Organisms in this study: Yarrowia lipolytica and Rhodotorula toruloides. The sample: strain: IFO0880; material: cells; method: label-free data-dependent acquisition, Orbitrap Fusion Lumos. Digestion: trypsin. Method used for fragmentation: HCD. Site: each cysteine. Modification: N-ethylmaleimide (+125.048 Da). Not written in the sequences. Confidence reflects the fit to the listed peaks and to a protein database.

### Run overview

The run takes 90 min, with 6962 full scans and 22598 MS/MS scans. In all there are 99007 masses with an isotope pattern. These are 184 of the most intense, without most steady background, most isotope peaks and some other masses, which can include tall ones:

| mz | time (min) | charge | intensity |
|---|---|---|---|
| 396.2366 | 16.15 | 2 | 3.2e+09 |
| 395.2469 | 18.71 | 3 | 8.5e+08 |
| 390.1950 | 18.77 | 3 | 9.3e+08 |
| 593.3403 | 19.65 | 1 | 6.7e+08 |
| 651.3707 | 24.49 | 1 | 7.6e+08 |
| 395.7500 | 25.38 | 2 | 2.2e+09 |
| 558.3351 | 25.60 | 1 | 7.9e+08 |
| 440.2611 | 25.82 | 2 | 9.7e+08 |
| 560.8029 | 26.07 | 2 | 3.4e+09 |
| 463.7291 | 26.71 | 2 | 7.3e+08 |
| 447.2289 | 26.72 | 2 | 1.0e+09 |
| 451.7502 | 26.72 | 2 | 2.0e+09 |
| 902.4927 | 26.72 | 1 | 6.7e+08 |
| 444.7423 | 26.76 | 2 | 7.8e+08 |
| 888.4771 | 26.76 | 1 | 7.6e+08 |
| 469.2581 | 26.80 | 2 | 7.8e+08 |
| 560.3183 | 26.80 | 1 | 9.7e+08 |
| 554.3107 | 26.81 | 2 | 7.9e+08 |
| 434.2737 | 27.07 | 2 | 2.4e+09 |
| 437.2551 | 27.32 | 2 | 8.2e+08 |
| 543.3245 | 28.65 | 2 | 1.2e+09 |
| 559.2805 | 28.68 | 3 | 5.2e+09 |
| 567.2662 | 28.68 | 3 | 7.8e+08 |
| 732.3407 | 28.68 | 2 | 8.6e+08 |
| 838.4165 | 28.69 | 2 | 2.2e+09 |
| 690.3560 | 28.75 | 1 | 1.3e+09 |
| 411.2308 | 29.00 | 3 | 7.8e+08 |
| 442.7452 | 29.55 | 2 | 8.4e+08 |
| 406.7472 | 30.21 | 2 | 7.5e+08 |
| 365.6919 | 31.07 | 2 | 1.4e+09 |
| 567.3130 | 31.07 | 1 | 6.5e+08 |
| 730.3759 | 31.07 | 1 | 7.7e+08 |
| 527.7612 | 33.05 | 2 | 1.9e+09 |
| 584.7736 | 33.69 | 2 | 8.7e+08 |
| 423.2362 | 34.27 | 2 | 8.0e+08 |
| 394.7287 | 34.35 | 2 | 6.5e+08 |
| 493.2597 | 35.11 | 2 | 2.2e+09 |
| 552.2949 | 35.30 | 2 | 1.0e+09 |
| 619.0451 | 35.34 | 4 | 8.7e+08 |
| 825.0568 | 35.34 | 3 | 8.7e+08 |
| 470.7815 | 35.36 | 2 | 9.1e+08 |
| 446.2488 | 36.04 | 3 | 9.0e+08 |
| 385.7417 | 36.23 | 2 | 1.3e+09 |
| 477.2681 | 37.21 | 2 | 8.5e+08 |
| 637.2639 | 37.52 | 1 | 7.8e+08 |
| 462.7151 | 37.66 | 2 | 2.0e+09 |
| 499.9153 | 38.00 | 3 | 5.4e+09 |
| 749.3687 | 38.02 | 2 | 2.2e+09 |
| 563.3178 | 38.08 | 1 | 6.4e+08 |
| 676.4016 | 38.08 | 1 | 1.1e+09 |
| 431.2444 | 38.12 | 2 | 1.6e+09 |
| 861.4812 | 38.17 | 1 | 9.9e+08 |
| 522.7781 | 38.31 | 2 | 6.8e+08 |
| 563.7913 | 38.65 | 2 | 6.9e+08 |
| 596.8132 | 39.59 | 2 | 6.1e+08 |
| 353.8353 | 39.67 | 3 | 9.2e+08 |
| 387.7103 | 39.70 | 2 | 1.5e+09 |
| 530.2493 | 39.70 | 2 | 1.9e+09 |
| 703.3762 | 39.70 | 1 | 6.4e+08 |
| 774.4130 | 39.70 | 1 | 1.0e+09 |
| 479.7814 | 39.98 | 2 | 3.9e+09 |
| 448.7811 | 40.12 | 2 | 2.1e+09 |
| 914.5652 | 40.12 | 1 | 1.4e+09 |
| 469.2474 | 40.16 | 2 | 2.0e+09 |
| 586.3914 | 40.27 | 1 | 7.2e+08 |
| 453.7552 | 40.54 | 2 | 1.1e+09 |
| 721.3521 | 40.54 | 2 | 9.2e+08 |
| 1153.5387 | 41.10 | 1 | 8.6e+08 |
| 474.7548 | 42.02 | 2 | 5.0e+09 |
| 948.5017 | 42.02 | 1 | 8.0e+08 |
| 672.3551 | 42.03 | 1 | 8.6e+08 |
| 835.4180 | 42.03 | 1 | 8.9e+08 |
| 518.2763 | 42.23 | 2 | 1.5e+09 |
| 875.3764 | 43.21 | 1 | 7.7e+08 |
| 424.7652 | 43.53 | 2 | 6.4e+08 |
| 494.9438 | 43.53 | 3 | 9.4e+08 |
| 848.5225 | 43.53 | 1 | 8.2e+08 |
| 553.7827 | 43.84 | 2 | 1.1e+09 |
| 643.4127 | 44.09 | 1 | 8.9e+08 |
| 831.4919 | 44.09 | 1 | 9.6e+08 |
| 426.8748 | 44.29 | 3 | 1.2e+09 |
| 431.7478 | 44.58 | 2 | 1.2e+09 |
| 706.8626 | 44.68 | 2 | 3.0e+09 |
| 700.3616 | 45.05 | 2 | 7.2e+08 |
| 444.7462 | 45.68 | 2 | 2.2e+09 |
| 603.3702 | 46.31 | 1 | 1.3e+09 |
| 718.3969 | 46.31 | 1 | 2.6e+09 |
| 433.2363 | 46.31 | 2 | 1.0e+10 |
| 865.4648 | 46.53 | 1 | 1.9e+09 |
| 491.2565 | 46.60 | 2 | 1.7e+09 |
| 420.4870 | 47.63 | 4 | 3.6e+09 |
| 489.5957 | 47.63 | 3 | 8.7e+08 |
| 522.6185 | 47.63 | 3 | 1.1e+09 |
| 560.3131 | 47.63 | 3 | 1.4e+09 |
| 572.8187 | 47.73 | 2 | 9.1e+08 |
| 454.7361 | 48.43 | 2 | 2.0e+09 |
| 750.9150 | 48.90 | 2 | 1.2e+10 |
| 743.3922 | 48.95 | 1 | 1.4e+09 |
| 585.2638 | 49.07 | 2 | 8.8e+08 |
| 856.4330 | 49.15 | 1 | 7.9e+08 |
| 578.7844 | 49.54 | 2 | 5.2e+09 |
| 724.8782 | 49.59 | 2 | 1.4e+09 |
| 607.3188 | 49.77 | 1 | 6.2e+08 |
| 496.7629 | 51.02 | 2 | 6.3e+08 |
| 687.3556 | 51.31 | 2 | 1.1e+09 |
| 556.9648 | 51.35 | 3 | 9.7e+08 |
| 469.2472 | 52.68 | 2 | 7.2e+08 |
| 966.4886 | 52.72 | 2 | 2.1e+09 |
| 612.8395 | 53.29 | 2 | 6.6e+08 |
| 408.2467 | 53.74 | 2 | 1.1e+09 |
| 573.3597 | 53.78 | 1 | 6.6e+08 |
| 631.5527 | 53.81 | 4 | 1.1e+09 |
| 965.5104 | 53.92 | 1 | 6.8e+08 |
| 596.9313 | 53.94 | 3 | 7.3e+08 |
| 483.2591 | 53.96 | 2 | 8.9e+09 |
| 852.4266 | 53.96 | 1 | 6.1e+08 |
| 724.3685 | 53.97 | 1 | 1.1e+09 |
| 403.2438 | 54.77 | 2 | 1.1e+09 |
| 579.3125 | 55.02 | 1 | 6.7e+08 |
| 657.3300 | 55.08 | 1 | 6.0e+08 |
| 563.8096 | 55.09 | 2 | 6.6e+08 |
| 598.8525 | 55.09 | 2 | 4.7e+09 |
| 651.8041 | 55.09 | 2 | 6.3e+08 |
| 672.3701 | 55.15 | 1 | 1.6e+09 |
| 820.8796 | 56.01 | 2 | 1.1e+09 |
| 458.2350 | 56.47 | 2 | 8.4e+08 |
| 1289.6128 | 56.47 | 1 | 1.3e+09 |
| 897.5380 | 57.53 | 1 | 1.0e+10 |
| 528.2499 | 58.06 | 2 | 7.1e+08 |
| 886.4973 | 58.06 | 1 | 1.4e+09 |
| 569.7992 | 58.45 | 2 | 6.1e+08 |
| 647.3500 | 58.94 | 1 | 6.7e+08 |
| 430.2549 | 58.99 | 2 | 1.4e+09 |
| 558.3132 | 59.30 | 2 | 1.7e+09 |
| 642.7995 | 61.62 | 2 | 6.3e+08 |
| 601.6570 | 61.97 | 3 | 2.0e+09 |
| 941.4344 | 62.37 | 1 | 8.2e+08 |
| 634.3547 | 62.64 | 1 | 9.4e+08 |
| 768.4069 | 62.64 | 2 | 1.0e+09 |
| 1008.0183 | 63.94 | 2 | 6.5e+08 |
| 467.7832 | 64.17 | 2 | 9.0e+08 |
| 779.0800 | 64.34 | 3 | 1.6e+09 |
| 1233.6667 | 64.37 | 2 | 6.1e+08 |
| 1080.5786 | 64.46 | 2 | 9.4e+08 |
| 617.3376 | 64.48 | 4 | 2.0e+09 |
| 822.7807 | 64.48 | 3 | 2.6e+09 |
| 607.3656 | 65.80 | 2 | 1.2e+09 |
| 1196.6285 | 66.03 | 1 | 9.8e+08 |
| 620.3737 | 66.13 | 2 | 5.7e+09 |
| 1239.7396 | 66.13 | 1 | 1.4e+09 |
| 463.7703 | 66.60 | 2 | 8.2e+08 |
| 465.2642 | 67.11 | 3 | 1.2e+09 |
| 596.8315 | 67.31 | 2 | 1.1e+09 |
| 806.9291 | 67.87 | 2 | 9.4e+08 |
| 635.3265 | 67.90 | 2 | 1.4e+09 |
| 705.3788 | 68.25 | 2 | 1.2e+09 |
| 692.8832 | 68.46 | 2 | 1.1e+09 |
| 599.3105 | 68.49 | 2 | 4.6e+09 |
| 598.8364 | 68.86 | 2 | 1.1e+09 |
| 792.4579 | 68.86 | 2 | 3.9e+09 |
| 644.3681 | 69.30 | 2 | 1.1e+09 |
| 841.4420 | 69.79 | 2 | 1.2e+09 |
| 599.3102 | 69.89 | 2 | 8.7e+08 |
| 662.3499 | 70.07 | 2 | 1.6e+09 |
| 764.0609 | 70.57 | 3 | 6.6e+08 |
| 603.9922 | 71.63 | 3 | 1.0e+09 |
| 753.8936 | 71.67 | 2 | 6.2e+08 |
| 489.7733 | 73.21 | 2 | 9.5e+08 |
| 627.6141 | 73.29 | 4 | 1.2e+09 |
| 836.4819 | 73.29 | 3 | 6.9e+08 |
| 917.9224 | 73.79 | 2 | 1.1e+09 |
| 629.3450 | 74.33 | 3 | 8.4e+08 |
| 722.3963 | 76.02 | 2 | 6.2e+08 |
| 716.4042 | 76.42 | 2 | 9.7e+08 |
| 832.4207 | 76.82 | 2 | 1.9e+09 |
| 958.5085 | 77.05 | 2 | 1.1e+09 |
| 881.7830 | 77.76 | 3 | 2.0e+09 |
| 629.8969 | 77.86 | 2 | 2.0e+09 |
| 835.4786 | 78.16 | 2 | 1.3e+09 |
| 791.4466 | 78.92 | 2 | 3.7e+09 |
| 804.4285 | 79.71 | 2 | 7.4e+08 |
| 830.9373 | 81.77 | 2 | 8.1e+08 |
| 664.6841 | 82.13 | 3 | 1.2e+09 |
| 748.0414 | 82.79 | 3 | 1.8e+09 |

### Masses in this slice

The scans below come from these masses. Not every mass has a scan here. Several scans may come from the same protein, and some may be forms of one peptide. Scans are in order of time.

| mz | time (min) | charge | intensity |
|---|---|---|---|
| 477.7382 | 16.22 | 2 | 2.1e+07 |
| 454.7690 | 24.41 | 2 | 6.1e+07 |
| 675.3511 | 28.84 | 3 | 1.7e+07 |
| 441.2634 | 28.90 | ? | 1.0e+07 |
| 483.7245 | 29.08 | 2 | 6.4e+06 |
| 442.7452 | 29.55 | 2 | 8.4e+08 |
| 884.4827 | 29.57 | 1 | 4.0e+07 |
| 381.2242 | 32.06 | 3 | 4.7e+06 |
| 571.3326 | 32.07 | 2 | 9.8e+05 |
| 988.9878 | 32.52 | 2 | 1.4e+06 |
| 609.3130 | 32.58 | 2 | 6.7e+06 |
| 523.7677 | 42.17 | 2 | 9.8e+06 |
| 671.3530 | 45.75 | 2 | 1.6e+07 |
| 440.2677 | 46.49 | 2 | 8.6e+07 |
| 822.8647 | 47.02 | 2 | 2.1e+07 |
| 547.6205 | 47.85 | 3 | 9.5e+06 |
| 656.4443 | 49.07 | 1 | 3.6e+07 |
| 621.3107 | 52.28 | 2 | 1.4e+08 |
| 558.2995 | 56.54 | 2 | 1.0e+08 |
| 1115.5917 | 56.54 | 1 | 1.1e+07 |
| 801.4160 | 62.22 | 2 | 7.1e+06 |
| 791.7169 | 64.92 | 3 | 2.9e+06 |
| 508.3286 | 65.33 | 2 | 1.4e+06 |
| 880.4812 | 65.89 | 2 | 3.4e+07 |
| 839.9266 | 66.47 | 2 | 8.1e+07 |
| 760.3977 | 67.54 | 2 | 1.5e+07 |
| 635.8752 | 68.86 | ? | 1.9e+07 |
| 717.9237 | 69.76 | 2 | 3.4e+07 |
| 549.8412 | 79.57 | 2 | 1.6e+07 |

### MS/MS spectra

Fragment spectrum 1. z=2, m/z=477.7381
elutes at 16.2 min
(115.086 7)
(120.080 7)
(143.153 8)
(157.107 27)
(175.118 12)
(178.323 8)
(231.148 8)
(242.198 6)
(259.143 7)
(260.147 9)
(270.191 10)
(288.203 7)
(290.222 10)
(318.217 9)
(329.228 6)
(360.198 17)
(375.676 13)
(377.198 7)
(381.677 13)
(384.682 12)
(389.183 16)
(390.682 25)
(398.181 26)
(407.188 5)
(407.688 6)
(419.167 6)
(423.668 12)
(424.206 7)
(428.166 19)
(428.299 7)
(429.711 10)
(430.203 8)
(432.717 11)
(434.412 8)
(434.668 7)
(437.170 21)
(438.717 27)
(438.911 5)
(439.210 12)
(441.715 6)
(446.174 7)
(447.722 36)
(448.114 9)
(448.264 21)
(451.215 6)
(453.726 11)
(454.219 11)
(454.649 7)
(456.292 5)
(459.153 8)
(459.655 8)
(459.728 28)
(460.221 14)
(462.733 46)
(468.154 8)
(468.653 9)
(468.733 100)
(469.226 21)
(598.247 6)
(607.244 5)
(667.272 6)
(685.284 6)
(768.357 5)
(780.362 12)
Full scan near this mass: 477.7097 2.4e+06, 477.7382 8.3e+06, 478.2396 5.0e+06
Interpreted peaks: 157.107 y1-H2O, 175.118 y1, 242.198 a2, 270.191 b2, 329.228 a3, 360.198 y3, 381.677 b7-H2O^2+, 390.682 b7^2+, 428.299 a4, 456.292 b4, 468.733 parent-H2O^2+, 469.226 parent-NH3^2+, 598.247 y5, 667.272 y6-H2O, 685.284 y6, 780.362 b7
Candidate: RISVDGQR, carrying an aluminium ion in place of three protons (+23.958 Da) at an undetermined site (fairly confident, 90%)
Protein: BY PROTMAP: gi|472581449|gb|EMS19183.1| 40S ribosomal protein s19 [Rhodosporidium toruloides NP11] gi|647397100|emb|CDR39868.1| RHTO0S04e11188g1_1 [Rhodosporidium toruloides] (FGENESH: predicted gene_8.452, A0A0K3CNI1)

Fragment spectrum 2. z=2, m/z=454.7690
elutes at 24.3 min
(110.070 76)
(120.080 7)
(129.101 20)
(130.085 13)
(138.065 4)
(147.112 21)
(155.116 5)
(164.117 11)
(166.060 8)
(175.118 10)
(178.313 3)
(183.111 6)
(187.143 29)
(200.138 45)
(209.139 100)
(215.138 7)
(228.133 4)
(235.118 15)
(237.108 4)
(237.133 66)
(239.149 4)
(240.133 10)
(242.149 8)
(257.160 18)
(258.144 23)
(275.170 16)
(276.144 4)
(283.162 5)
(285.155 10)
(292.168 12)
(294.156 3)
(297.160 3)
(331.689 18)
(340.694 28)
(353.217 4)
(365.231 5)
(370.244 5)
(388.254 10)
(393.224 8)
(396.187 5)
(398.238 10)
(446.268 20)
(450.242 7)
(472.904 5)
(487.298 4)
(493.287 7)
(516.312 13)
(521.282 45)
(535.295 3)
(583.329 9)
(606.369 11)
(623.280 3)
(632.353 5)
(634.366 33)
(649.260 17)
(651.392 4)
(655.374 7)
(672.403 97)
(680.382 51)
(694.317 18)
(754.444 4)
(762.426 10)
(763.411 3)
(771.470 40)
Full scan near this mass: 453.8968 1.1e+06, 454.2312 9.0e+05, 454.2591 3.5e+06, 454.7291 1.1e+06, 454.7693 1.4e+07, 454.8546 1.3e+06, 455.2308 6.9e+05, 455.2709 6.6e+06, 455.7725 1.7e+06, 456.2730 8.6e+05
Interpreted peaks: 110.070 imm H, 129.101 y1-H2O, 130.085 y1-NH3, 147.112 y1, 209.139 a2, 228.133 int. VGA, 237.133 b2, 242.149 int. LQ, 257.160 y2-H2O, 258.144 y2-NH3, 275.170 y2, 276.144 b3-H2O, 285.155 int. GVGA, 294.156 b3, 365.231 a4, 370.244 y3-H2O, 388.254 y3, 393.224 b4, 450.242 b5, 493.287 a6, 516.312 y5, 521.282 b6, 606.369 a7, 634.366 b7, 655.374 y7-NH3, 672.403 y7, 754.444 y8-NH3, 762.426 b8, 771.470 y8
Candidate: HVGVGALQK (confident, 99%)
Protein: BY PROTMAP: gi|472581449|gb|EMS19183.1| 40S ribosomal protein s19 [Rhodosporidium toruloides NP11] gi|647397100|emb|CDR39868.1| RHTO0S04e11188g1_1 [Rhodosporidium toruloides] (FGENESH: predicted gene_8.452, A0A0K3CNI1)

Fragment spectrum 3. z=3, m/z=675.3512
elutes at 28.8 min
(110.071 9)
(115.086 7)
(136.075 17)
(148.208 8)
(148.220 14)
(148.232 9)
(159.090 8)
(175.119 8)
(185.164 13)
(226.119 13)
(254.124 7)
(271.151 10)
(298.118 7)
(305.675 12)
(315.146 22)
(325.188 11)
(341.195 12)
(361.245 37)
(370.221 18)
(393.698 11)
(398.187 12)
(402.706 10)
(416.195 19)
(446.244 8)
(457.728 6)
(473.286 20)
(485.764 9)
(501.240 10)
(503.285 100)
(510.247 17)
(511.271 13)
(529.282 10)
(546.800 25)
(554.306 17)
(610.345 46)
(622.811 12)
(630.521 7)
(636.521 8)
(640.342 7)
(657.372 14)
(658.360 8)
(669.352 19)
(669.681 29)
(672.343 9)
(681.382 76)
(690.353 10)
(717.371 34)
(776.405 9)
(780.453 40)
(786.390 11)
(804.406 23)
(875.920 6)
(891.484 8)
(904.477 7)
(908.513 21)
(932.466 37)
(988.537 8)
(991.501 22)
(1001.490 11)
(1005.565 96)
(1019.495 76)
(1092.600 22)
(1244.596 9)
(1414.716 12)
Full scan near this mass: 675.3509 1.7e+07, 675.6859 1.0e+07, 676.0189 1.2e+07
Interpreted peaks: 110.071 imm H, 136.075 imm Y, 175.119 y1, 226.119 int. PQ, 254.124 b2-NH3, 271.151 b2, 305.675 y5^2+, 325.188 int. PQV, 341.195 y6^2+, 370.221 b3, 393.698 b7-H2O^2+, 402.706 b7^2+, 446.244 y8-NH3^2+, 457.728 b8-H2O^2+, 473.286 y4, 501.240 b9-H2O^2+, 503.285 y9^2+, 510.247 b9^2+, 546.800 y10^2+, 554.306 b5, 610.345 y5, 622.811 b11^2+, 669.352 parent-H2O^3+, 669.681 parent-NH3^3+, 672.343 b12^2+, 681.382 y6, 717.371 b6, 776.405 a7, 780.453 y7, 786.390 b7-H2O, 804.406 b7, 891.484 y8-NH3, 908.513 y8, 932.466 b8, 988.537 y9-NH3, 991.501 a9, 1001.490 b9-H2O, 1005.565 y9, 1019.495 b9, 1092.600 y10, 1244.596 b11, 1414.716 b13
Candidate: NRVPSYSQSPQVAHAQVR (confident, 99%)
Protein: Uncharacterized protein (FGENESH: predicted gene_5.342, A0A0K3CI94)

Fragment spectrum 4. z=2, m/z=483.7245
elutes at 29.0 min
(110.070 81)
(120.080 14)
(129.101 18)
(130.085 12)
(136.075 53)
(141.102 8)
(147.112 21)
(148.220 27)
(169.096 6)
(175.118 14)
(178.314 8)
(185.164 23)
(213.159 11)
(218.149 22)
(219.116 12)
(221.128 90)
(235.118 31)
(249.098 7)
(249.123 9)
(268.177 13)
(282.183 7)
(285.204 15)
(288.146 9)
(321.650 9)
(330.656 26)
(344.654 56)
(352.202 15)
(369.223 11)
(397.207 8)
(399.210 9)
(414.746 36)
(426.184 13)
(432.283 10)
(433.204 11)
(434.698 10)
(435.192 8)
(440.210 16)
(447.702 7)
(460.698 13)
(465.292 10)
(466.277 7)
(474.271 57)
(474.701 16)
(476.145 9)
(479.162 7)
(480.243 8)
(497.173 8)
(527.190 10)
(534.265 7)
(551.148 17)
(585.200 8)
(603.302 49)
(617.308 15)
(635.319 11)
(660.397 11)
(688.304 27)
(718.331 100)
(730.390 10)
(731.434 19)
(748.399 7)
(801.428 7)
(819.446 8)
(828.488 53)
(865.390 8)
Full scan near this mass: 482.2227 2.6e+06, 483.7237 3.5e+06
Interpreted peaks: 110.070 imm H, 120.080 imm F, 175.118 y1, 221.128 a2, 249.123 b2, 399.210 y3, 433.204 y7^2+, 603.302 y5, 718.331 y6, 865.390 y7
Candidate: TFDGFSHR (leaning, 70%)
Protein: BY PROTMAP: gi|472584052|gb|EMS21668.1| AP-3 complex subunit beta-2 [Rhodosporidium toruloides NP11] gi|647400305|emb|CDR45660.1| RHTO0S11e03092g1_1 [Rhodosporidium toruloides] (FGENESH: predicted gene_3.112, A0A0K3CBA0), if the peptide is right
Another precursor seems to contribute: HPALDTIAK [z=2] - 147.112 y1, 218.149 y2, 235.118 b2, 432.283 y4, 534.265 b5, 635.319 b6, 660.397 y6, 731.434 y7, 748.399 b7, 828.488 y8

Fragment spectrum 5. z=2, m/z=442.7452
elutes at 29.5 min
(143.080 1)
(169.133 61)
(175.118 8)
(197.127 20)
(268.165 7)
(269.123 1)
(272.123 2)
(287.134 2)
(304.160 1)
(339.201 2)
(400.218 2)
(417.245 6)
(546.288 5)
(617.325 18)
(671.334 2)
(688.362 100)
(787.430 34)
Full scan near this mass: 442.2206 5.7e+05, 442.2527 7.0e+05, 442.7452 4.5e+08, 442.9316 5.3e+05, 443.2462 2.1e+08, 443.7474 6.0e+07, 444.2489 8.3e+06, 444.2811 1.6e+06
Interpreted peaks: 143.080 int. AA, 169.133 a2, 175.118 y1, 197.127 b2, 268.165 b3, 272.123 int. AAE, 287.134 y2-NH3, 304.160 y2, 339.201 b4, 400.218 y3-NH3, 417.245 y3, 546.288 y4, 617.325 y5, 671.334 y6-NH3, 688.362 y6, 787.430 y7
Candidate: PVAAELER (confident, 99%)
Protein: Phosphoglycerate kinase (FGENESH: predicted gene_8.31, A0A061BI85)

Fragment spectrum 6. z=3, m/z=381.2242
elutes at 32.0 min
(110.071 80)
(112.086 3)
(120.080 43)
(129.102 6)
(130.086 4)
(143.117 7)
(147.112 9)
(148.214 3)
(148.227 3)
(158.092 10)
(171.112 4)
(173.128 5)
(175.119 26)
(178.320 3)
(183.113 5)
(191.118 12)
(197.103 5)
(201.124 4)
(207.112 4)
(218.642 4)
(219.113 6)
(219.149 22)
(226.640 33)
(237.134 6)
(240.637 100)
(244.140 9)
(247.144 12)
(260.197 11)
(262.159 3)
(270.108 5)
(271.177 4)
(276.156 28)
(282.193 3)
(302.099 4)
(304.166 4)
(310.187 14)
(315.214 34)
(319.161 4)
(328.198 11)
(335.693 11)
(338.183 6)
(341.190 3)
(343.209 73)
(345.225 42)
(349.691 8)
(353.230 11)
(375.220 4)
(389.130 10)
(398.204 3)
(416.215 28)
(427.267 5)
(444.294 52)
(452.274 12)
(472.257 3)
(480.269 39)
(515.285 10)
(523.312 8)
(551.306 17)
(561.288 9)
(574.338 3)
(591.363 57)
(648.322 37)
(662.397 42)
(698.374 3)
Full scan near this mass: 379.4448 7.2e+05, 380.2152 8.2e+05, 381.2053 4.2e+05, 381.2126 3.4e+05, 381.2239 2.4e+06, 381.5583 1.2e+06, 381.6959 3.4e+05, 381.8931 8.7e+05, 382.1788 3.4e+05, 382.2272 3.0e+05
Interpreted peaks: 110.071 imm H, 112.086 imm R-NH3, 120.080 imm F, 143.117 int. GL-CO, 158.092 y1-NH3, 171.112 int. GL, 175.119 y1, 191.118 int. AF-CO, 219.113 int. AF, 219.149 int. FV-CO, 237.134 int. VH, 240.637 b4^2+, 244.140 b2, 247.144 int. FV, 271.177 y2-NH3, 276.156 b5^2+, 304.166 int. FVG, 315.214 a3, 328.198 y3-NH3, 343.209 b3, 345.225 y3, 349.691 b6^2+, 375.220 parent-H2O^3+, 427.267 y4-NH3, 444.294 y4, 452.274 a4, 480.269 b4, 523.312 a5, 551.306 b5, 574.338 y5-NH3, 591.363 y5, 662.397 y6, 698.374 b6
Candidate: RSVHAFVGLR (confident, 99%)
Protein: BY PROTMAP: gi|342321151|gb|EGU13086.1| Kelch repeat protein [Rhodotorula glutinis ATCC 204091] (FGENESH: predicted gene_12.264, A0A0K3CMN8)

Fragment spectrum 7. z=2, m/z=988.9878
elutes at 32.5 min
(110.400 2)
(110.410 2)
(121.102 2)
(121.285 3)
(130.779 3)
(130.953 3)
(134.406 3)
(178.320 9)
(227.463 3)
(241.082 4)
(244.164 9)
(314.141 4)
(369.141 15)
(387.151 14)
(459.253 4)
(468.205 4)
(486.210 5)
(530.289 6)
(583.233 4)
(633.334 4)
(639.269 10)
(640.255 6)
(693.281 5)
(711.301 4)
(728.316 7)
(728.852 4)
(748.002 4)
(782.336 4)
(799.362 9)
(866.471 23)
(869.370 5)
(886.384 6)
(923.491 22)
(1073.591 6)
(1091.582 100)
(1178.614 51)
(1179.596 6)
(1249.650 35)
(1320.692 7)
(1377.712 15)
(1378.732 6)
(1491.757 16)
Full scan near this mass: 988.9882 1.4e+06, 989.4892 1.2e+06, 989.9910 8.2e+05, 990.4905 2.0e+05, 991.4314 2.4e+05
Interpreted peaks: 241.082 b2-H2O, 244.164 y2, 369.141 b3-H2O, 387.151 b3, 459.253 y5, 468.205 b4-H2O, 486.210 b4, 530.289 y6, 583.233 b5-NH3, 639.269 b6-H2O, 640.255 b6-NH3, 711.301 b7-NH3, 728.316 b7, 782.336 b8-NH3, 799.362 b8, 866.471 y10, 869.370 b9-NH3, 886.384 b9, 923.491 y11, 1073.591 y13-H2O, 1091.582 y13, 1178.614 y14, 1249.650 y15, 1320.692 y16, 1377.712 y17, 1491.757 y18
Candidate: EEQVNGAASPAGPPAAAGGTPK (confident, 99%)
Protein: BY PROTMAP: gi|342320571|gb|EGU12511.1| GDSL Lipase/Acylhydrolase [Rhodotorula glutinis ATCC 204091] (FGENESH: predicted gene_7.33, A0A0K3CGU2)

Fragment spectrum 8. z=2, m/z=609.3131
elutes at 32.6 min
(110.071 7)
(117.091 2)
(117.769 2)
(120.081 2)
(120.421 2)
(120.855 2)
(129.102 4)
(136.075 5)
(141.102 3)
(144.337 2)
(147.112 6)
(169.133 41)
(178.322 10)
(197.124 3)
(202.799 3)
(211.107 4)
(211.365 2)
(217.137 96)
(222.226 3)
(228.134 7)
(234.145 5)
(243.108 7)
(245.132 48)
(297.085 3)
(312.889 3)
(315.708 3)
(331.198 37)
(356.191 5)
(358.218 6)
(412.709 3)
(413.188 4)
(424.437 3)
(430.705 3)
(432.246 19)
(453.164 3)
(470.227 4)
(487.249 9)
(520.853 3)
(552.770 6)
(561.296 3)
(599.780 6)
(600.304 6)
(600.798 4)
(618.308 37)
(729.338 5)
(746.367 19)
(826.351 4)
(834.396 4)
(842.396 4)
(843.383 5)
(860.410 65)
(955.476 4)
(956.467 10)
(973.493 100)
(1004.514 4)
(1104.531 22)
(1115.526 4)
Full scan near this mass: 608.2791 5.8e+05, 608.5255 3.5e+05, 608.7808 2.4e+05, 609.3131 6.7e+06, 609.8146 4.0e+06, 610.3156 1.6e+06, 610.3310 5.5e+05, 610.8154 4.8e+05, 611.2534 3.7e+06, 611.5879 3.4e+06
Interpreted peaks: 129.102 y1-H2O, 147.112 y1, 217.137 a2, 228.134 int. LN, 234.145 y2, 243.108 int. NQ, 245.132 b2, 331.198 y3, 356.191 int. LNQ, 358.218 b3, 430.705 y8^2+, 432.246 y4, 487.249 y9^2+, 552.770 y10^2+, 600.304 parent-H2O^2+, 600.798 parent-NH3^2+, 618.308 y6, 729.338 y7-NH3, 746.367 y7, 842.396 y8-H2O, 843.383 y8-NH3, 860.410 y8, 955.476 y9-H2O, 956.467 y9-NH3, 973.493 y9, 1104.531 y10
Candidate: IMLNQGETPSK (confident, 99%)
Protein: P-type phospholipid transporter (FGENESH: predicted gene_10.105, A0A0K3CL41)

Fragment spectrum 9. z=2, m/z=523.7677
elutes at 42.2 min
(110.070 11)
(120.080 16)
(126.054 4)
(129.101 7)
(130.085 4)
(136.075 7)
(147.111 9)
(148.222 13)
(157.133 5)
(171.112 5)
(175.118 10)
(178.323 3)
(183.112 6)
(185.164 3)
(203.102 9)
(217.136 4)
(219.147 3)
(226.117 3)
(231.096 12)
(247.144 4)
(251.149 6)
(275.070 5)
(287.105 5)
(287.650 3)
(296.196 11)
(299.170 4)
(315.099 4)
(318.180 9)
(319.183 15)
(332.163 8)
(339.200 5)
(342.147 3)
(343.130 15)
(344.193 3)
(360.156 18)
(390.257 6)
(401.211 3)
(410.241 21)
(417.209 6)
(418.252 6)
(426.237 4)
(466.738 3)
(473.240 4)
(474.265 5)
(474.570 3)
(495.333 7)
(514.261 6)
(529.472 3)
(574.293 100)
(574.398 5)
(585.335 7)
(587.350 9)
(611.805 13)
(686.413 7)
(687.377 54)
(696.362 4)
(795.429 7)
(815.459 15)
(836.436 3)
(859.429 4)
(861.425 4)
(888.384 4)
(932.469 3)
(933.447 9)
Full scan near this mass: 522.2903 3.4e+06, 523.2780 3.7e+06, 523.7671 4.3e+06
Interpreted peaks: no ion series assigned
Candidate: unidentified

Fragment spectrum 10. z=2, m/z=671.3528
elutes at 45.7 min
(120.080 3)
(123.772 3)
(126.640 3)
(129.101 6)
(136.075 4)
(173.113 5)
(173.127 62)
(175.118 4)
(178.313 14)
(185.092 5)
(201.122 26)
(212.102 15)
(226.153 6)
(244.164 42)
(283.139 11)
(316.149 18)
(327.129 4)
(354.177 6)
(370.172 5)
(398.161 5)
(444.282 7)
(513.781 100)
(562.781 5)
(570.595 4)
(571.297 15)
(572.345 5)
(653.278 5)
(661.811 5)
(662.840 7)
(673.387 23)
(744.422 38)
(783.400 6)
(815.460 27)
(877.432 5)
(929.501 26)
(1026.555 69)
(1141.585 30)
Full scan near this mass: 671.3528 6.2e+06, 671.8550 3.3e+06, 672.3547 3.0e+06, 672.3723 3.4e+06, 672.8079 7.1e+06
Interpreted peaks: no ion series assigned
Candidate: not identified

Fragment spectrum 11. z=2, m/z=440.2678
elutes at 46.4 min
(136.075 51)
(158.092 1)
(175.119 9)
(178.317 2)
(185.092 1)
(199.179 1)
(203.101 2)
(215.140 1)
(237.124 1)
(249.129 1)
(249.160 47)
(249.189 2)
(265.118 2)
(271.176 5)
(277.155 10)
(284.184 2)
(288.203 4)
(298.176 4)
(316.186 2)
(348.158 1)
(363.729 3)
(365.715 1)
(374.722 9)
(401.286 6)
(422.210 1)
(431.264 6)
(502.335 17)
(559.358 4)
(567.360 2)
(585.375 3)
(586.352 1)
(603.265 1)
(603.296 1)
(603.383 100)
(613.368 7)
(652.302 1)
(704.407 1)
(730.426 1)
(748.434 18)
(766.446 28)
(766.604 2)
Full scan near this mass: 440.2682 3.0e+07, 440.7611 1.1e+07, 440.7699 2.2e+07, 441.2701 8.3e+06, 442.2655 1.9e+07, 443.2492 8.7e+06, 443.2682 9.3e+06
Interpreted peaks: 136.075 imm Y, 158.092 y1-NH3, 175.119 y1, 185.092 int. TT-H2O, 203.101 int. TT, 215.140 int. TI, 237.124 int. YT-CO, 249.160 a2, 265.118 int. YT, 271.176 y2-NH3, 277.155 b2, 288.203 y2, 298.176 int. TTI-H2O, 316.186 int. TTI, 374.722 y6-H2O^2+, 401.286 y3, 431.264 parent-H2O^2+, 502.335 y4, 585.375 y5-H2O, 586.352 y5-NH3, 603.383 y5, 748.434 y6-H2O, 766.446 y6
Candidate: LYTTIIR (confident, 98%)
Protein: Glutathione-S-transferase (FGENESH: predicted gene_18.41, A0A0K3CPH2)

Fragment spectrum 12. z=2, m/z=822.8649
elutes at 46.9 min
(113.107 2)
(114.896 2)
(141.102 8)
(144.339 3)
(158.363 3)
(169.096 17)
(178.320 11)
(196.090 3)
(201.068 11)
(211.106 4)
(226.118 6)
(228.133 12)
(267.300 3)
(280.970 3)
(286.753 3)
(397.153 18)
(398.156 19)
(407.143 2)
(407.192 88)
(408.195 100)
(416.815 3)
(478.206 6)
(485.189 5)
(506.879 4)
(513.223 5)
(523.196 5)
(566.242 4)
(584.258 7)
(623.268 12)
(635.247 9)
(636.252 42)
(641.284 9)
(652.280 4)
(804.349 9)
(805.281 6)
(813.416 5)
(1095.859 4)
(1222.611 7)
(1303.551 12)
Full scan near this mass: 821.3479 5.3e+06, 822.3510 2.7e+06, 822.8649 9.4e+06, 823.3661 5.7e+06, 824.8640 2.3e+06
Interpreted peaks: no ion series assigned
Candidate: no reliable match

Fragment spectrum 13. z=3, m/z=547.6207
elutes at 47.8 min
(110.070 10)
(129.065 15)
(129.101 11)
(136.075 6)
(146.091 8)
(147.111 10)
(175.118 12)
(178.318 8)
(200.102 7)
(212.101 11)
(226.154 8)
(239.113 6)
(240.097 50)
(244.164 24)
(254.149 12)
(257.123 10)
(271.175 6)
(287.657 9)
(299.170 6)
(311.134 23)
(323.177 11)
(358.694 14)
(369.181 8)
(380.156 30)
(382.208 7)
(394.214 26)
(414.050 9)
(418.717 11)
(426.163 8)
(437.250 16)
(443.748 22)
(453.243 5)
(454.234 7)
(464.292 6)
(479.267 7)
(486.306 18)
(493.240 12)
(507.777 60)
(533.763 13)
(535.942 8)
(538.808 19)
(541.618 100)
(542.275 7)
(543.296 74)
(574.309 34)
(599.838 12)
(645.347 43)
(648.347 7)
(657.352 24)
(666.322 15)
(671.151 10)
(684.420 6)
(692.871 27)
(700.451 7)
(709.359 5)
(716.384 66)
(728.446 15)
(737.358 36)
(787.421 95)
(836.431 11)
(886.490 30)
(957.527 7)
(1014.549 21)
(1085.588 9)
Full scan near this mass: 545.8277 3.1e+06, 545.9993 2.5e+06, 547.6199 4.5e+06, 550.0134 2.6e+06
Interpreted peaks: no ion series assigned
Candidate: not identified

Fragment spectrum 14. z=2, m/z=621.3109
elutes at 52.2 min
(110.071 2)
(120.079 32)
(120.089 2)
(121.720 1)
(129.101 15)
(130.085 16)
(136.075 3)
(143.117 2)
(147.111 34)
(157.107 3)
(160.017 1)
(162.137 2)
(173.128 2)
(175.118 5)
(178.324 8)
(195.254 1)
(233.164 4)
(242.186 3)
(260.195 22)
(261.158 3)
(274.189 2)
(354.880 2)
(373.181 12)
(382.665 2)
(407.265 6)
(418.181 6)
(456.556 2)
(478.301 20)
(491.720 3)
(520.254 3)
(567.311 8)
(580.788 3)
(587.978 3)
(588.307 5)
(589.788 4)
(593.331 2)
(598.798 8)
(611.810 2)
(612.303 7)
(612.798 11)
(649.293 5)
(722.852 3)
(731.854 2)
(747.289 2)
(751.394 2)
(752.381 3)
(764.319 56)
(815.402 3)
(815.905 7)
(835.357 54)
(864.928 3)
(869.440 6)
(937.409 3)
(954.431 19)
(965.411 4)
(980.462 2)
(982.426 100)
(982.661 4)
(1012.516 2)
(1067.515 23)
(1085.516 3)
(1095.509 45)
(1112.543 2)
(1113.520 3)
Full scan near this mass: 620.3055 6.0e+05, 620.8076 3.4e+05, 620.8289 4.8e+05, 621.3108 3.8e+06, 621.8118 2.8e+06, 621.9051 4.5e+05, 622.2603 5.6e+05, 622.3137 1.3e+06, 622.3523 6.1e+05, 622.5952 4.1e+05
Interpreted peaks: 120.079 imm F, 129.101 y1-H2O, 130.085 y1-NH3, 147.111 y1, 233.164 int. FI-CO, 242.186 y2-H2O, 260.195 y2, 261.158 int. FI, 373.181 b3, 382.665 b6^2+, 407.265 y3, 418.181 b7^2+, 478.301 y4, 491.720 b8^2+, 520.254 b4, 593.331 y5, 612.303 parent-H2O^2+, 612.798 parent-NH3^2+, 649.293 b5, 747.289 b6-NH3, 764.319 b6, 835.357 b7, 869.440 y7, 954.431 a8, 965.411 b8-NH3, 982.426 b8, 1067.515 y9-H2O, 1085.516 y9, 1095.509 b9
Candidate: RTDFEDAFIK (confident, 99%)
Protein: Rhodanese-like domain-containing protein (AAT19DRAFT_11866, A0A2S9ZVR6)

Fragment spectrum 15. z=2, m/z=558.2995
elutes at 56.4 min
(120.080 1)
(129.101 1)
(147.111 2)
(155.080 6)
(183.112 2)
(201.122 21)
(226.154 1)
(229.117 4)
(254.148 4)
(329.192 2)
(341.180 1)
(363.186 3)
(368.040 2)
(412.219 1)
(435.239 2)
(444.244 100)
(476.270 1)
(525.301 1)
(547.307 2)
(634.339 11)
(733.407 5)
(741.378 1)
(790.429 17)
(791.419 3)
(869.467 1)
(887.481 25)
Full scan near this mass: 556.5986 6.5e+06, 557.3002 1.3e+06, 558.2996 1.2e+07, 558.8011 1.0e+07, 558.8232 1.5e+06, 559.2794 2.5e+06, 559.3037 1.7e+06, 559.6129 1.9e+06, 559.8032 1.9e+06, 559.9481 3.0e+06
Interpreted peaks: 129.101 y1-H2O, 147.111 y1, 155.080 int. PG, 201.122 a2, 229.117 b2, 254.148 int. PGV, 341.180 int. PGVS, 363.186 y3, 412.219 int. PGVSA, 435.239 y9-H2O^2+, 444.244 y9^2+, 476.270 y4, 525.301 int. PGVSAL, 547.307 y5, 634.339 y6, 733.407 y7, 790.429 y8, 869.467 y9-H2O, 887.481 y9
Candidate: DLPGVSALSEK (confident, 99%)
Protein: Phosphoglycerate kinase (FGENESH: predicted gene_8.31, A0A061BI85)

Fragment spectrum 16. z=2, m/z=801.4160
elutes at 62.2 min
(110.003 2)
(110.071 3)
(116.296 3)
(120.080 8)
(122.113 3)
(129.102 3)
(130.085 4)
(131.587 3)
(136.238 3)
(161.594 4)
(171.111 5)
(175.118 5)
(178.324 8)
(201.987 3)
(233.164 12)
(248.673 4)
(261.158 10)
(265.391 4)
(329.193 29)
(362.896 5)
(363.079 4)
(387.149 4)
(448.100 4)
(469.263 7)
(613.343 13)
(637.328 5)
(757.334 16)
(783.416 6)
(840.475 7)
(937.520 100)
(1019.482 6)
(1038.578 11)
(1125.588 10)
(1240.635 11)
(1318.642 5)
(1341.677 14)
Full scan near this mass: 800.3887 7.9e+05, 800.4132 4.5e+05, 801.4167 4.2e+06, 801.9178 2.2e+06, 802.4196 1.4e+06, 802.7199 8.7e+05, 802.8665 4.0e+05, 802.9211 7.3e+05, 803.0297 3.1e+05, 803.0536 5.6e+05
Interpreted peaks: 120.080 imm F, 171.111 int. GL, 175.118 y1, 233.164 a2, 261.158 b2, 329.193 y3, 469.263 y10^2+, 613.343 y6, 840.475 y9, 937.520 y10, 1038.578 y11, 1125.588 y12, 1240.635 y13, 1341.677 y14
Candidate: LFTDSTPGGLGNIPGR (confident, 99%)
Protein: BY PROTMAP: gi|472584053|gb|EMS21669.1| histidine acid phosphatase [Rhodosporidium toruloides NP11] gi|647400304|emb|CDR45659.1| RHTO0S11e03070g1_1 [Rhodosporidium toruloides] (FGENESH: predicted gene_3.111, A0A0K3C7X7)

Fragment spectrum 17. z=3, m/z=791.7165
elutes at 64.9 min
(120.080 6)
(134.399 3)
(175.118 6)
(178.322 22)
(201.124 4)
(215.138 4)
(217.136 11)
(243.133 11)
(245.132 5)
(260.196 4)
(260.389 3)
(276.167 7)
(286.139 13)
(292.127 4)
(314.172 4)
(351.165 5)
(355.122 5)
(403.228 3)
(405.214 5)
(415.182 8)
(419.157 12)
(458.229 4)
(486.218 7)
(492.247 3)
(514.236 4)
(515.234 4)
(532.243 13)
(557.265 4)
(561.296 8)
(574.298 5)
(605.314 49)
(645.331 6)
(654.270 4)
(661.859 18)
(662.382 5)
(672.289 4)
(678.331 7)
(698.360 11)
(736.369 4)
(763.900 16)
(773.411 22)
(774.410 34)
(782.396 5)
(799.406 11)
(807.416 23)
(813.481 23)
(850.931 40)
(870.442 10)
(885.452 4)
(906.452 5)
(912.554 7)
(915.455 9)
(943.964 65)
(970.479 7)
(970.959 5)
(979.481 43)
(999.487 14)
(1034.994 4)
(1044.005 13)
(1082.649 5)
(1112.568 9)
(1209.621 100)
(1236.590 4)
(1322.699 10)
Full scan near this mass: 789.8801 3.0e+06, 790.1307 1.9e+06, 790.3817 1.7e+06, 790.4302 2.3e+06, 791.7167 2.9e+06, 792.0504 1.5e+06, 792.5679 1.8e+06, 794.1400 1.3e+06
Interpreted peaks: 120.080 imm F, 175.118 y1, 215.138 int. LE-CO, 243.133 int. LE, 276.167 y2, 286.139 b3, 292.127 int. SGF, 314.172 int. LEA, 405.214 y3, 415.182 b4, 486.218 b5, 561.296 y5, 605.314 y11^2+, 654.270 b7-H2O, 661.859 y12^2+, 672.289 b7, 698.360 y6, 763.900 y14^2+, 799.406 y7, 807.416 y15^2+, 850.931 y16^2+, 870.442 y8, 906.452 y17-H2O^2+, 915.455 y17^2+, 943.964 y18^2+, 970.479 y19-H2O^2+, 979.481 y19^2+, 999.487 y9, 1034.994 y20-H2O^2+, 1044.005 y20^2+, 1112.568 y10, 1209.621 y11, 1322.699 y12
Candidate: GDLEAGESSGFLPIEATHGVETR at M+1 (confident, 99%)
Protein: P-type phospholipid transporter (FGENESH: predicted gene_10.105, A0A0K3CL41)

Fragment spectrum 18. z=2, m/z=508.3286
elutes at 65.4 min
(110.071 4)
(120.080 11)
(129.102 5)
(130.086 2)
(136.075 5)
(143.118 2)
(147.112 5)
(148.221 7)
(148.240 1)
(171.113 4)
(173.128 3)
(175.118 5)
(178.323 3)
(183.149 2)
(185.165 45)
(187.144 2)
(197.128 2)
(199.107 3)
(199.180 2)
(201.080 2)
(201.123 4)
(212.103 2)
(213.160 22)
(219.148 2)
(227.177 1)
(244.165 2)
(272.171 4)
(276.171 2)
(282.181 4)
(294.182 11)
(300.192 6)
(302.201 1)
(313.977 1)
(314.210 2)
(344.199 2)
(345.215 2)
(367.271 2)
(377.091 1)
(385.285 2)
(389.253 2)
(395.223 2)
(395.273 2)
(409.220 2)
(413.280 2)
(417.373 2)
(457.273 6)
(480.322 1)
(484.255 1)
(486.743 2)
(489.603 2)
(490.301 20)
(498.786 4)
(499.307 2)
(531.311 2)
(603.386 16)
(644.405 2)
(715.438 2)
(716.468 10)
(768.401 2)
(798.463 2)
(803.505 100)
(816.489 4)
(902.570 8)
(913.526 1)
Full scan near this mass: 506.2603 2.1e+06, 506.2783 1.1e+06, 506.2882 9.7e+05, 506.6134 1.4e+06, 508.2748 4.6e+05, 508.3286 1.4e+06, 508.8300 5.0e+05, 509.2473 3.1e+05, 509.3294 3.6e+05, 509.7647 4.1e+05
Interpreted peaks: 173.128 int. SL-CO, 175.118 y1, 185.165 a2, 199.180 int. LI-CO, 201.123 int. SL, 213.160 b2, 227.177 int. LI, 282.181 b3-H2O, 300.192 b3, 302.201 y5^2+, 314.210 int. SLI, 385.285 a4, 389.253 y3, 395.273 b4-H2O, 413.280 b4, 490.301 y4, 603.386 y5, 716.468 y6, 803.505 y7, 902.570 y8
Candidate: IVSLITTIR (confident, 99%)
Protein: BY PROTMAP: gi|472586646|gb|EMS24165.1| arrestin/PY protein 1 [Rhodosporidium toruloides NP11] gi|647398058|emb|CDR41665.1| RHTO0S06e03994g1_1 [Rhodosporidium toruloides] (FGENESH: predicted gene_3.343, A0A0K3CFP9)

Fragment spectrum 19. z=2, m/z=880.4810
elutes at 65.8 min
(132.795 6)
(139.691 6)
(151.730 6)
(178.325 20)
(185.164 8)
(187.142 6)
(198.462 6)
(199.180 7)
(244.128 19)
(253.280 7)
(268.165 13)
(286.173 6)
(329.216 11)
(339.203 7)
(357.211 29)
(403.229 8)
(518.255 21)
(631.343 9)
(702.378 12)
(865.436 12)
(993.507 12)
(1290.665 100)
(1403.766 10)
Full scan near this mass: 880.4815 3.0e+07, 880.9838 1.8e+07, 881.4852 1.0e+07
Interpreted peaks: 187.142 a2, 244.128 int. TAA, 268.165 b3-H2O, 286.173 b3, 329.216 a4, 339.203 b4-H2O, 357.211 b4, 403.229 y4, 518.255 y5, 631.343 y6, 702.378 y7, 865.436 y8, 993.507 y9, 1290.665 y12, 1403.766 y13
Candidate: ITAALPTVQYAIDQGAK (confident, 99%)
Protein: Phosphoglycerate kinase (FGENESH: predicted gene_8.31, A0A061BI85)

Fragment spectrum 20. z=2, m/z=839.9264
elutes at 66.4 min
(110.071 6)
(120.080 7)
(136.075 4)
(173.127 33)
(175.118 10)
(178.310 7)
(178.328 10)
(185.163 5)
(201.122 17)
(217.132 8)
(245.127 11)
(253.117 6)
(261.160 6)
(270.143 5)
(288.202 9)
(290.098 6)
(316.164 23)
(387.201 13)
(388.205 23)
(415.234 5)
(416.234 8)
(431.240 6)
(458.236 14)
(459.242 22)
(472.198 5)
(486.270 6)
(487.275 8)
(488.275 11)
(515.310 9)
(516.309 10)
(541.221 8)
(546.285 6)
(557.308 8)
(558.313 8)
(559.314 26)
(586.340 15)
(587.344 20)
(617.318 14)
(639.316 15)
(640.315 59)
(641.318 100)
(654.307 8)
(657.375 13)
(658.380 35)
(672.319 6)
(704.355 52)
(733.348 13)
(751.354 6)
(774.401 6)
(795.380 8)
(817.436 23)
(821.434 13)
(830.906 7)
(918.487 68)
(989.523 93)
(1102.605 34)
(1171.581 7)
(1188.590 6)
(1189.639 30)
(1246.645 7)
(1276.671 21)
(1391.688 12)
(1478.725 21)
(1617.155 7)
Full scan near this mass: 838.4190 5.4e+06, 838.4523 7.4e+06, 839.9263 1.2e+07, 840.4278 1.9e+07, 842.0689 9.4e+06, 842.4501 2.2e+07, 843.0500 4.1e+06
Interpreted peaks: 173.127 a2, 175.118 y1, 201.122 b2, 270.143 b3-H2O, 288.202 y2, 290.098 int. SDS, 472.198 b5-H2O, 546.285 y4, 617.318 y5, 672.319 b7-H2O, 704.355 y6, 817.436 y7, 918.487 y8, 989.523 y9, 1102.605 y10, 1189.639 y11, 1276.671 y12, 1391.688 y13, 1478.725 y14
Candidate: SLSDSSLATISAEELR (confident, 99%)
Protein: Rhodanese-like domain-containing protein (AAT19DRAFT_11866, A0A2S9ZVR6)

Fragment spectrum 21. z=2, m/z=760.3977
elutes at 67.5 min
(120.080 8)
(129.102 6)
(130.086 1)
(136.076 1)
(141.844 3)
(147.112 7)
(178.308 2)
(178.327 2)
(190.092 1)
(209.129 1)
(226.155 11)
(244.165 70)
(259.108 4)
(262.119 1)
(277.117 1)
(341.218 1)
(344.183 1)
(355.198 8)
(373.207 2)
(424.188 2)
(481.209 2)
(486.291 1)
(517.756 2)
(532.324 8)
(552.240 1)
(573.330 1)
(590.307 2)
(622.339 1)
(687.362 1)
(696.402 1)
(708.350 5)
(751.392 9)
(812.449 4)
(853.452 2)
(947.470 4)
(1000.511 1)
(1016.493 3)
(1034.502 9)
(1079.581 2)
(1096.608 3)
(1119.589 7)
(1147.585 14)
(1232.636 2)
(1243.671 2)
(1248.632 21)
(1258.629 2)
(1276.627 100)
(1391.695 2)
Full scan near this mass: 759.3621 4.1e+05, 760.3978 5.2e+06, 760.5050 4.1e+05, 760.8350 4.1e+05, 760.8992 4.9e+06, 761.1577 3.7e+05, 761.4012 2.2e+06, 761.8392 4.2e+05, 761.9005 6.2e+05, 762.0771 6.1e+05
Interpreted peaks: 120.080 imm F, 129.102 y1-H2O, 130.086 y1-NH3, 147.112 y1, 226.155 y2-H2O, 244.165 y2, 259.108 b2-H2O, 277.117 b2, 355.198 y3-H2O, 373.207 y3, 424.188 b3, 481.209 b4, 486.291 y4, 517.756 b10^2+, 552.240 b5, 622.339 y12^2+, 687.362 y13-NH3^2+, 708.350 b6, 751.392 parent-H2O^2+, 812.449 y8, 947.470 b9, 1016.493 b10-H2O, 1034.502 b10, 1079.581 y11-NH3, 1096.608 y11, 1119.589 a11, 1147.585 b11, 1243.671 y12, 1248.632 a12, 1258.629 b12-H2O, 1276.627 b12
Candidate: (ac)-SFFGARPAASLEPK (confident, 99%)
Protein: PolyA+ RNA export (AAT19DRAFT_8720, A0A2T0AI38)

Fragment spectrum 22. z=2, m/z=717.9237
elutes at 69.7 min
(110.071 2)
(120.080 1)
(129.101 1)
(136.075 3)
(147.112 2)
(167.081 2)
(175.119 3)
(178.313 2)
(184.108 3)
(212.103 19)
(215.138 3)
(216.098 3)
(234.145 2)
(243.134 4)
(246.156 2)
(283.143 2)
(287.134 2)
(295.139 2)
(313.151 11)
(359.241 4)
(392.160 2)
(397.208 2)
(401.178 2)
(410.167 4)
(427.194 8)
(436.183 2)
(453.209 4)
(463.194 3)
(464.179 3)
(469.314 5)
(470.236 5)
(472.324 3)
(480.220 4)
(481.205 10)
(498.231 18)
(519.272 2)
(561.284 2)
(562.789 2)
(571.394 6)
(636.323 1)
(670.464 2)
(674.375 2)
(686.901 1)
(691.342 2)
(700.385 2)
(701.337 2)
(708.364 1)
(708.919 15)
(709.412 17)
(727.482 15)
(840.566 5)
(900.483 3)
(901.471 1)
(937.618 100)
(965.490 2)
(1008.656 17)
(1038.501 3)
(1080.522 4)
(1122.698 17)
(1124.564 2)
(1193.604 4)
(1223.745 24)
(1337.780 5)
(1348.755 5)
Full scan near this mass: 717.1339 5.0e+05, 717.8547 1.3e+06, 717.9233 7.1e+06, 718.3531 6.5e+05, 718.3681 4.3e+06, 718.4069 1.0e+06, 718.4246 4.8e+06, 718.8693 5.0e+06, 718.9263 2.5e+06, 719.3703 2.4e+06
Interpreted peaks: 175.119 y1, 184.108 a2, 212.103 b2, 216.098 int. NT, 246.156 y2, 287.134 int. TNA, 295.139 b3-H2O, 313.151 b3, 359.241 y3, 401.178 int. NTNA, 410.167 b4-NH3, 427.194 b4, 469.314 y9^2+, 470.236 a5, 472.324 y4, 480.220 b5-H2O, 481.205 b5-NH3, 498.231 b5, 571.394 y5, 670.464 y6, 691.342 b7-NH3, 708.364 b7, 708.919 parent-H2O^2+, 709.412 parent-NH3^2+, 727.482 y7, 840.566 y8, 937.618 y9, 1008.656 y10, 1122.698 y11, 1223.745 y12, 1337.780 y13
Candidate: PNTNAPIGVVILAR (confident, 99%)
Protein: BY PROTMAP: gi|472584053|gb|EMS21669.1| histidine acid phosphatase [Rhodosporidium toruloides NP11] gi|647400304|emb|CDR45659.1| RHTO0S11e03070g1_1 [Rhodosporidium toruloides] (FGENESH: predicted gene_3.111, A0A0K3C7X7)

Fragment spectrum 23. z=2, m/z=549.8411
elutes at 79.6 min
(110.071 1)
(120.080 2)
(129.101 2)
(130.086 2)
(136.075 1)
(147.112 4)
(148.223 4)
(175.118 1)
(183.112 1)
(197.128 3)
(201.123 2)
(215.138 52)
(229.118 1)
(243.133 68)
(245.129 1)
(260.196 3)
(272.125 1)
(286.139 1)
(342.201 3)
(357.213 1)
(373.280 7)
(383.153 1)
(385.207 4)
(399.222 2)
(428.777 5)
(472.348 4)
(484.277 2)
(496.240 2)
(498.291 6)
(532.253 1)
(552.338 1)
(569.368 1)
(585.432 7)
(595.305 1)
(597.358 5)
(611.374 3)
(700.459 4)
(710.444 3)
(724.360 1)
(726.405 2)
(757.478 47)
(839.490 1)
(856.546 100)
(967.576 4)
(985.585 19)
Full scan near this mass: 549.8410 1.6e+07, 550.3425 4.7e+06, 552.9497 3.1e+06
Interpreted peaks: 129.101 y1-H2O, 130.086 y1-NH3, 147.112 y1, 201.123 int. EV-CO, 215.138 a2, 229.118 int. EV, 243.133 b2, 260.196 y2, 272.125 int. VGD, 286.139 int. EVG, 342.201 b3, 373.280 y3, 385.207 int. VGDI, 399.222 b4, 428.777 y8^2+, 472.348 y4, 496.240 b5-H2O, 585.432 y5, 700.459 y6, 726.405 b7, 757.478 y7, 839.490 b8, 856.546 y8, 967.576 y9-H2O, 985.585 y9
Candidate: LEVGDIVLLK (confident, 99%)
Protein: P-type phospholipid transporter (FGENESH: predicted gene_10.105, A0A0K3CL41)

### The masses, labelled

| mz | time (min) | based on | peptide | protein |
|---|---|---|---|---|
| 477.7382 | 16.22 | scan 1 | RISVDGQR, carrying an aluminium ion in place of three protons (+23.958 Da) at an undetermined site | BY PROTMAP: gi|472581449|gb|EMS19183.1| 40S ribosomal protein s19 [Rhodosporidium toruloides NP11] gi|647397100|emb|CDR39868.1| RHTO0S04e11188g1_1 [Rhodosporidium toruloides] (A0A0K3CNI1) |
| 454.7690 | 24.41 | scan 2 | HVGVGALQK | BY PROTMAP: gi|472581449|gb|EMS19183.1| 40S ribosomal protein s19 [Rhodosporidium toruloides NP11] gi|647397100|emb|CDR39868.1| RHTO0S04e11188g1_1 [Rhodosporidium toruloides] (A0A0K3CNI1) |
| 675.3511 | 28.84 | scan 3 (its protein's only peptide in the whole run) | NRVPSYSQSPQVAHAQVR | Uncharacterized protein (A0A0K3CI94) (rests on one peptide) |
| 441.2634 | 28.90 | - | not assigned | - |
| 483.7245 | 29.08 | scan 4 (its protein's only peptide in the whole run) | TFDGFSHR (uncertain) | BY PROTMAP: gi|472584052|gb|EMS21668.1| AP-3 complex subunit beta-2 [Rhodosporidium toruloides NP11] gi|647400305|emb|CDR45660.1| RHTO0S11e03092g1_1 [Rhodosporidium toruloides] (A0A0K3CBA0), if the peptide is right (rests on one peptide) |
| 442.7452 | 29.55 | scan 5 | PVAAELER | Phosphoglycerate kinase (A0A061BI85) |
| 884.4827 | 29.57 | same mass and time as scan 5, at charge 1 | PVAAELER | Phosphoglycerate kinase (A0A061BI85) |
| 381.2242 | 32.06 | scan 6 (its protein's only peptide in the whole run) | RSVHAFVGLR | BY PROTMAP: gi|342321151|gb|EGU13086.1| Kelch repeat protein [Rhodotorula glutinis ATCC 204091] (A0A0K3CMN8) (rests on one peptide) |
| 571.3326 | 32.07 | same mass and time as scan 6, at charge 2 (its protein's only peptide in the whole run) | RSVHAFVGLR | BY PROTMAP: gi|342321151|gb|EGU13086.1| Kelch repeat protein [Rhodotorula glutinis ATCC 204091] (A0A0K3CMN8) (rests on one peptide) |
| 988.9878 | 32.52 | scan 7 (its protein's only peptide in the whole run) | EEQVNGAASPAGPPAAAGGTPK | BY PROTMAP: gi|342320571|gb|EGU12511.1| GDSL Lipase/Acylhydrolase [Rhodotorula glutinis ATCC 204091] (A0A0K3CGU2) (rests on one peptide) |
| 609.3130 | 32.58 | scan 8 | IMLNQGETPSK | P-type phospholipid transporter (A0A0K3CL41) |
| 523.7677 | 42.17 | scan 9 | not assigned | - |
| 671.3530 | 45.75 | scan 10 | not assigned | - |
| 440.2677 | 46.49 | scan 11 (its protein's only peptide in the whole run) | LYTTIIR | Glutathione-S-transferase (A0A0K3CPH2) (rests on one peptide) |
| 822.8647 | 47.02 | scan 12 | not assigned | - |
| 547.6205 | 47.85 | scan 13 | not assigned | - |
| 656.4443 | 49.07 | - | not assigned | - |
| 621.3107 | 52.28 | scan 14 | RTDFEDAFIK | Rhodanese-like domain-containing protein (A0A2S9ZVR6) |
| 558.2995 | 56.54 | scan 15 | DLPGVSALSEK | Phosphoglycerate kinase (A0A061BI85) |
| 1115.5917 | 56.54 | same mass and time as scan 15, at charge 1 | DLPGVSALSEK | Phosphoglycerate kinase (A0A061BI85) |
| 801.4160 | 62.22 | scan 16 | LFTDSTPGGLGNIPGR | BY PROTMAP: gi|472584053|gb|EMS21669.1| histidine acid phosphatase [Rhodosporidium toruloides NP11] gi|647400304|emb|CDR45659.1| RHTO0S11e03070g1_1 [Rhodosporidium toruloides] (A0A0K3C7X7) |
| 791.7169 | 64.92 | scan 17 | GDLEAGESSGFLPIEATHGVETR at M+1 | P-type phospholipid transporter (A0A0K3CL41) |
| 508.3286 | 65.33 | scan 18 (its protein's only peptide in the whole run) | IVSLITTIR | BY PROTMAP: gi|472586646|gb|EMS24165.1| arrestin/PY protein 1 [Rhodosporidium toruloides NP11] gi|647398058|emb|CDR41665.1| RHTO0S06e03994g1_1 [Rhodosporidium toruloides] (A0A0K3CFP9) (rests on one peptide) |
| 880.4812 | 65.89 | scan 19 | ITAALPTVQYAIDQGAK | Phosphoglycerate kinase (A0A061BI85) |
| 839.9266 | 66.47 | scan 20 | SLSDSSLATISAEELR | Rhodanese-like domain-containing protein (A0A2S9ZVR6) |
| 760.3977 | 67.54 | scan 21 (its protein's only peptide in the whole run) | (ac)-SFFGARPAASLEPK | PolyA+ RNA export (A0A2T0AI38) (rests on one peptide) |
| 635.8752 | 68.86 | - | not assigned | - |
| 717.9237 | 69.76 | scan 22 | PNTNAPIGVVILAR | BY PROTMAP: gi|472584053|gb|EMS21669.1| histidine acid phosphatase [Rhodosporidium toruloides NP11] gi|647400304|emb|CDR45659.1| RHTO0S11e03070g1_1 [Rhodosporidium toruloides] (A0A0K3C7X7) |
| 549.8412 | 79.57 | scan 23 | LEVGDIVLLK | P-type phospholipid transporter (A0A0K3CL41) |

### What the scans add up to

- Scans 1 and 2: 2 peptides of BY PROTMAP: gi|472581449|gb|EMS19183.1| 40S ribosomal protein s19 [Rhodosporidium toruloides NP11] gi|647397100|emb|CDR39868.1| RHTO0S04e11188g1_1 [Rhodosporidium toruloides] (FGENESH: predicted gene_8.452, A0A0K3CNI1). These scans cover residues 67-75 and 121-128 of its 148 residues.
- Scans 5, 15 and 19: 3 peptides of Phosphoglycerate kinase (FGENESH: predicted gene_8.31, A0A061BI85). These scans cover residues 43-59, 82-89 and 410-420 of its 421 residues.
- Scans 8, 17 and 23: 3 peptides of P-type phospholipid transporter (FGENESH: predicted gene_10.105, A0A0K3CL41). These scans cover residues 446-455, 592-602 and 1472-1494 of its 1858 residues.
- Scans 14 and 20: 2 peptides of Rhodanese-like domain-containing protein (AAT19DRAFT_11866, A0A2S9ZVR6). These scans cover residues 20-35 and 56-65 of its 157 residues.
- Scans 16 and 22: 2 peptides of BY PROTMAP: gi|472584053|gb|EMS21669.1| histidine acid phosphatase [Rhodosporidium toruloides NP11] gi|647400304|emb|CDR45659.1| RHTO0S11e03070g1_1 [Rhodosporidium toruloides] (FGENESH: predicted gene_3.111, A0A0K3C7X7). These scans cover residues 2-15 and 237-252 of its 475 residues.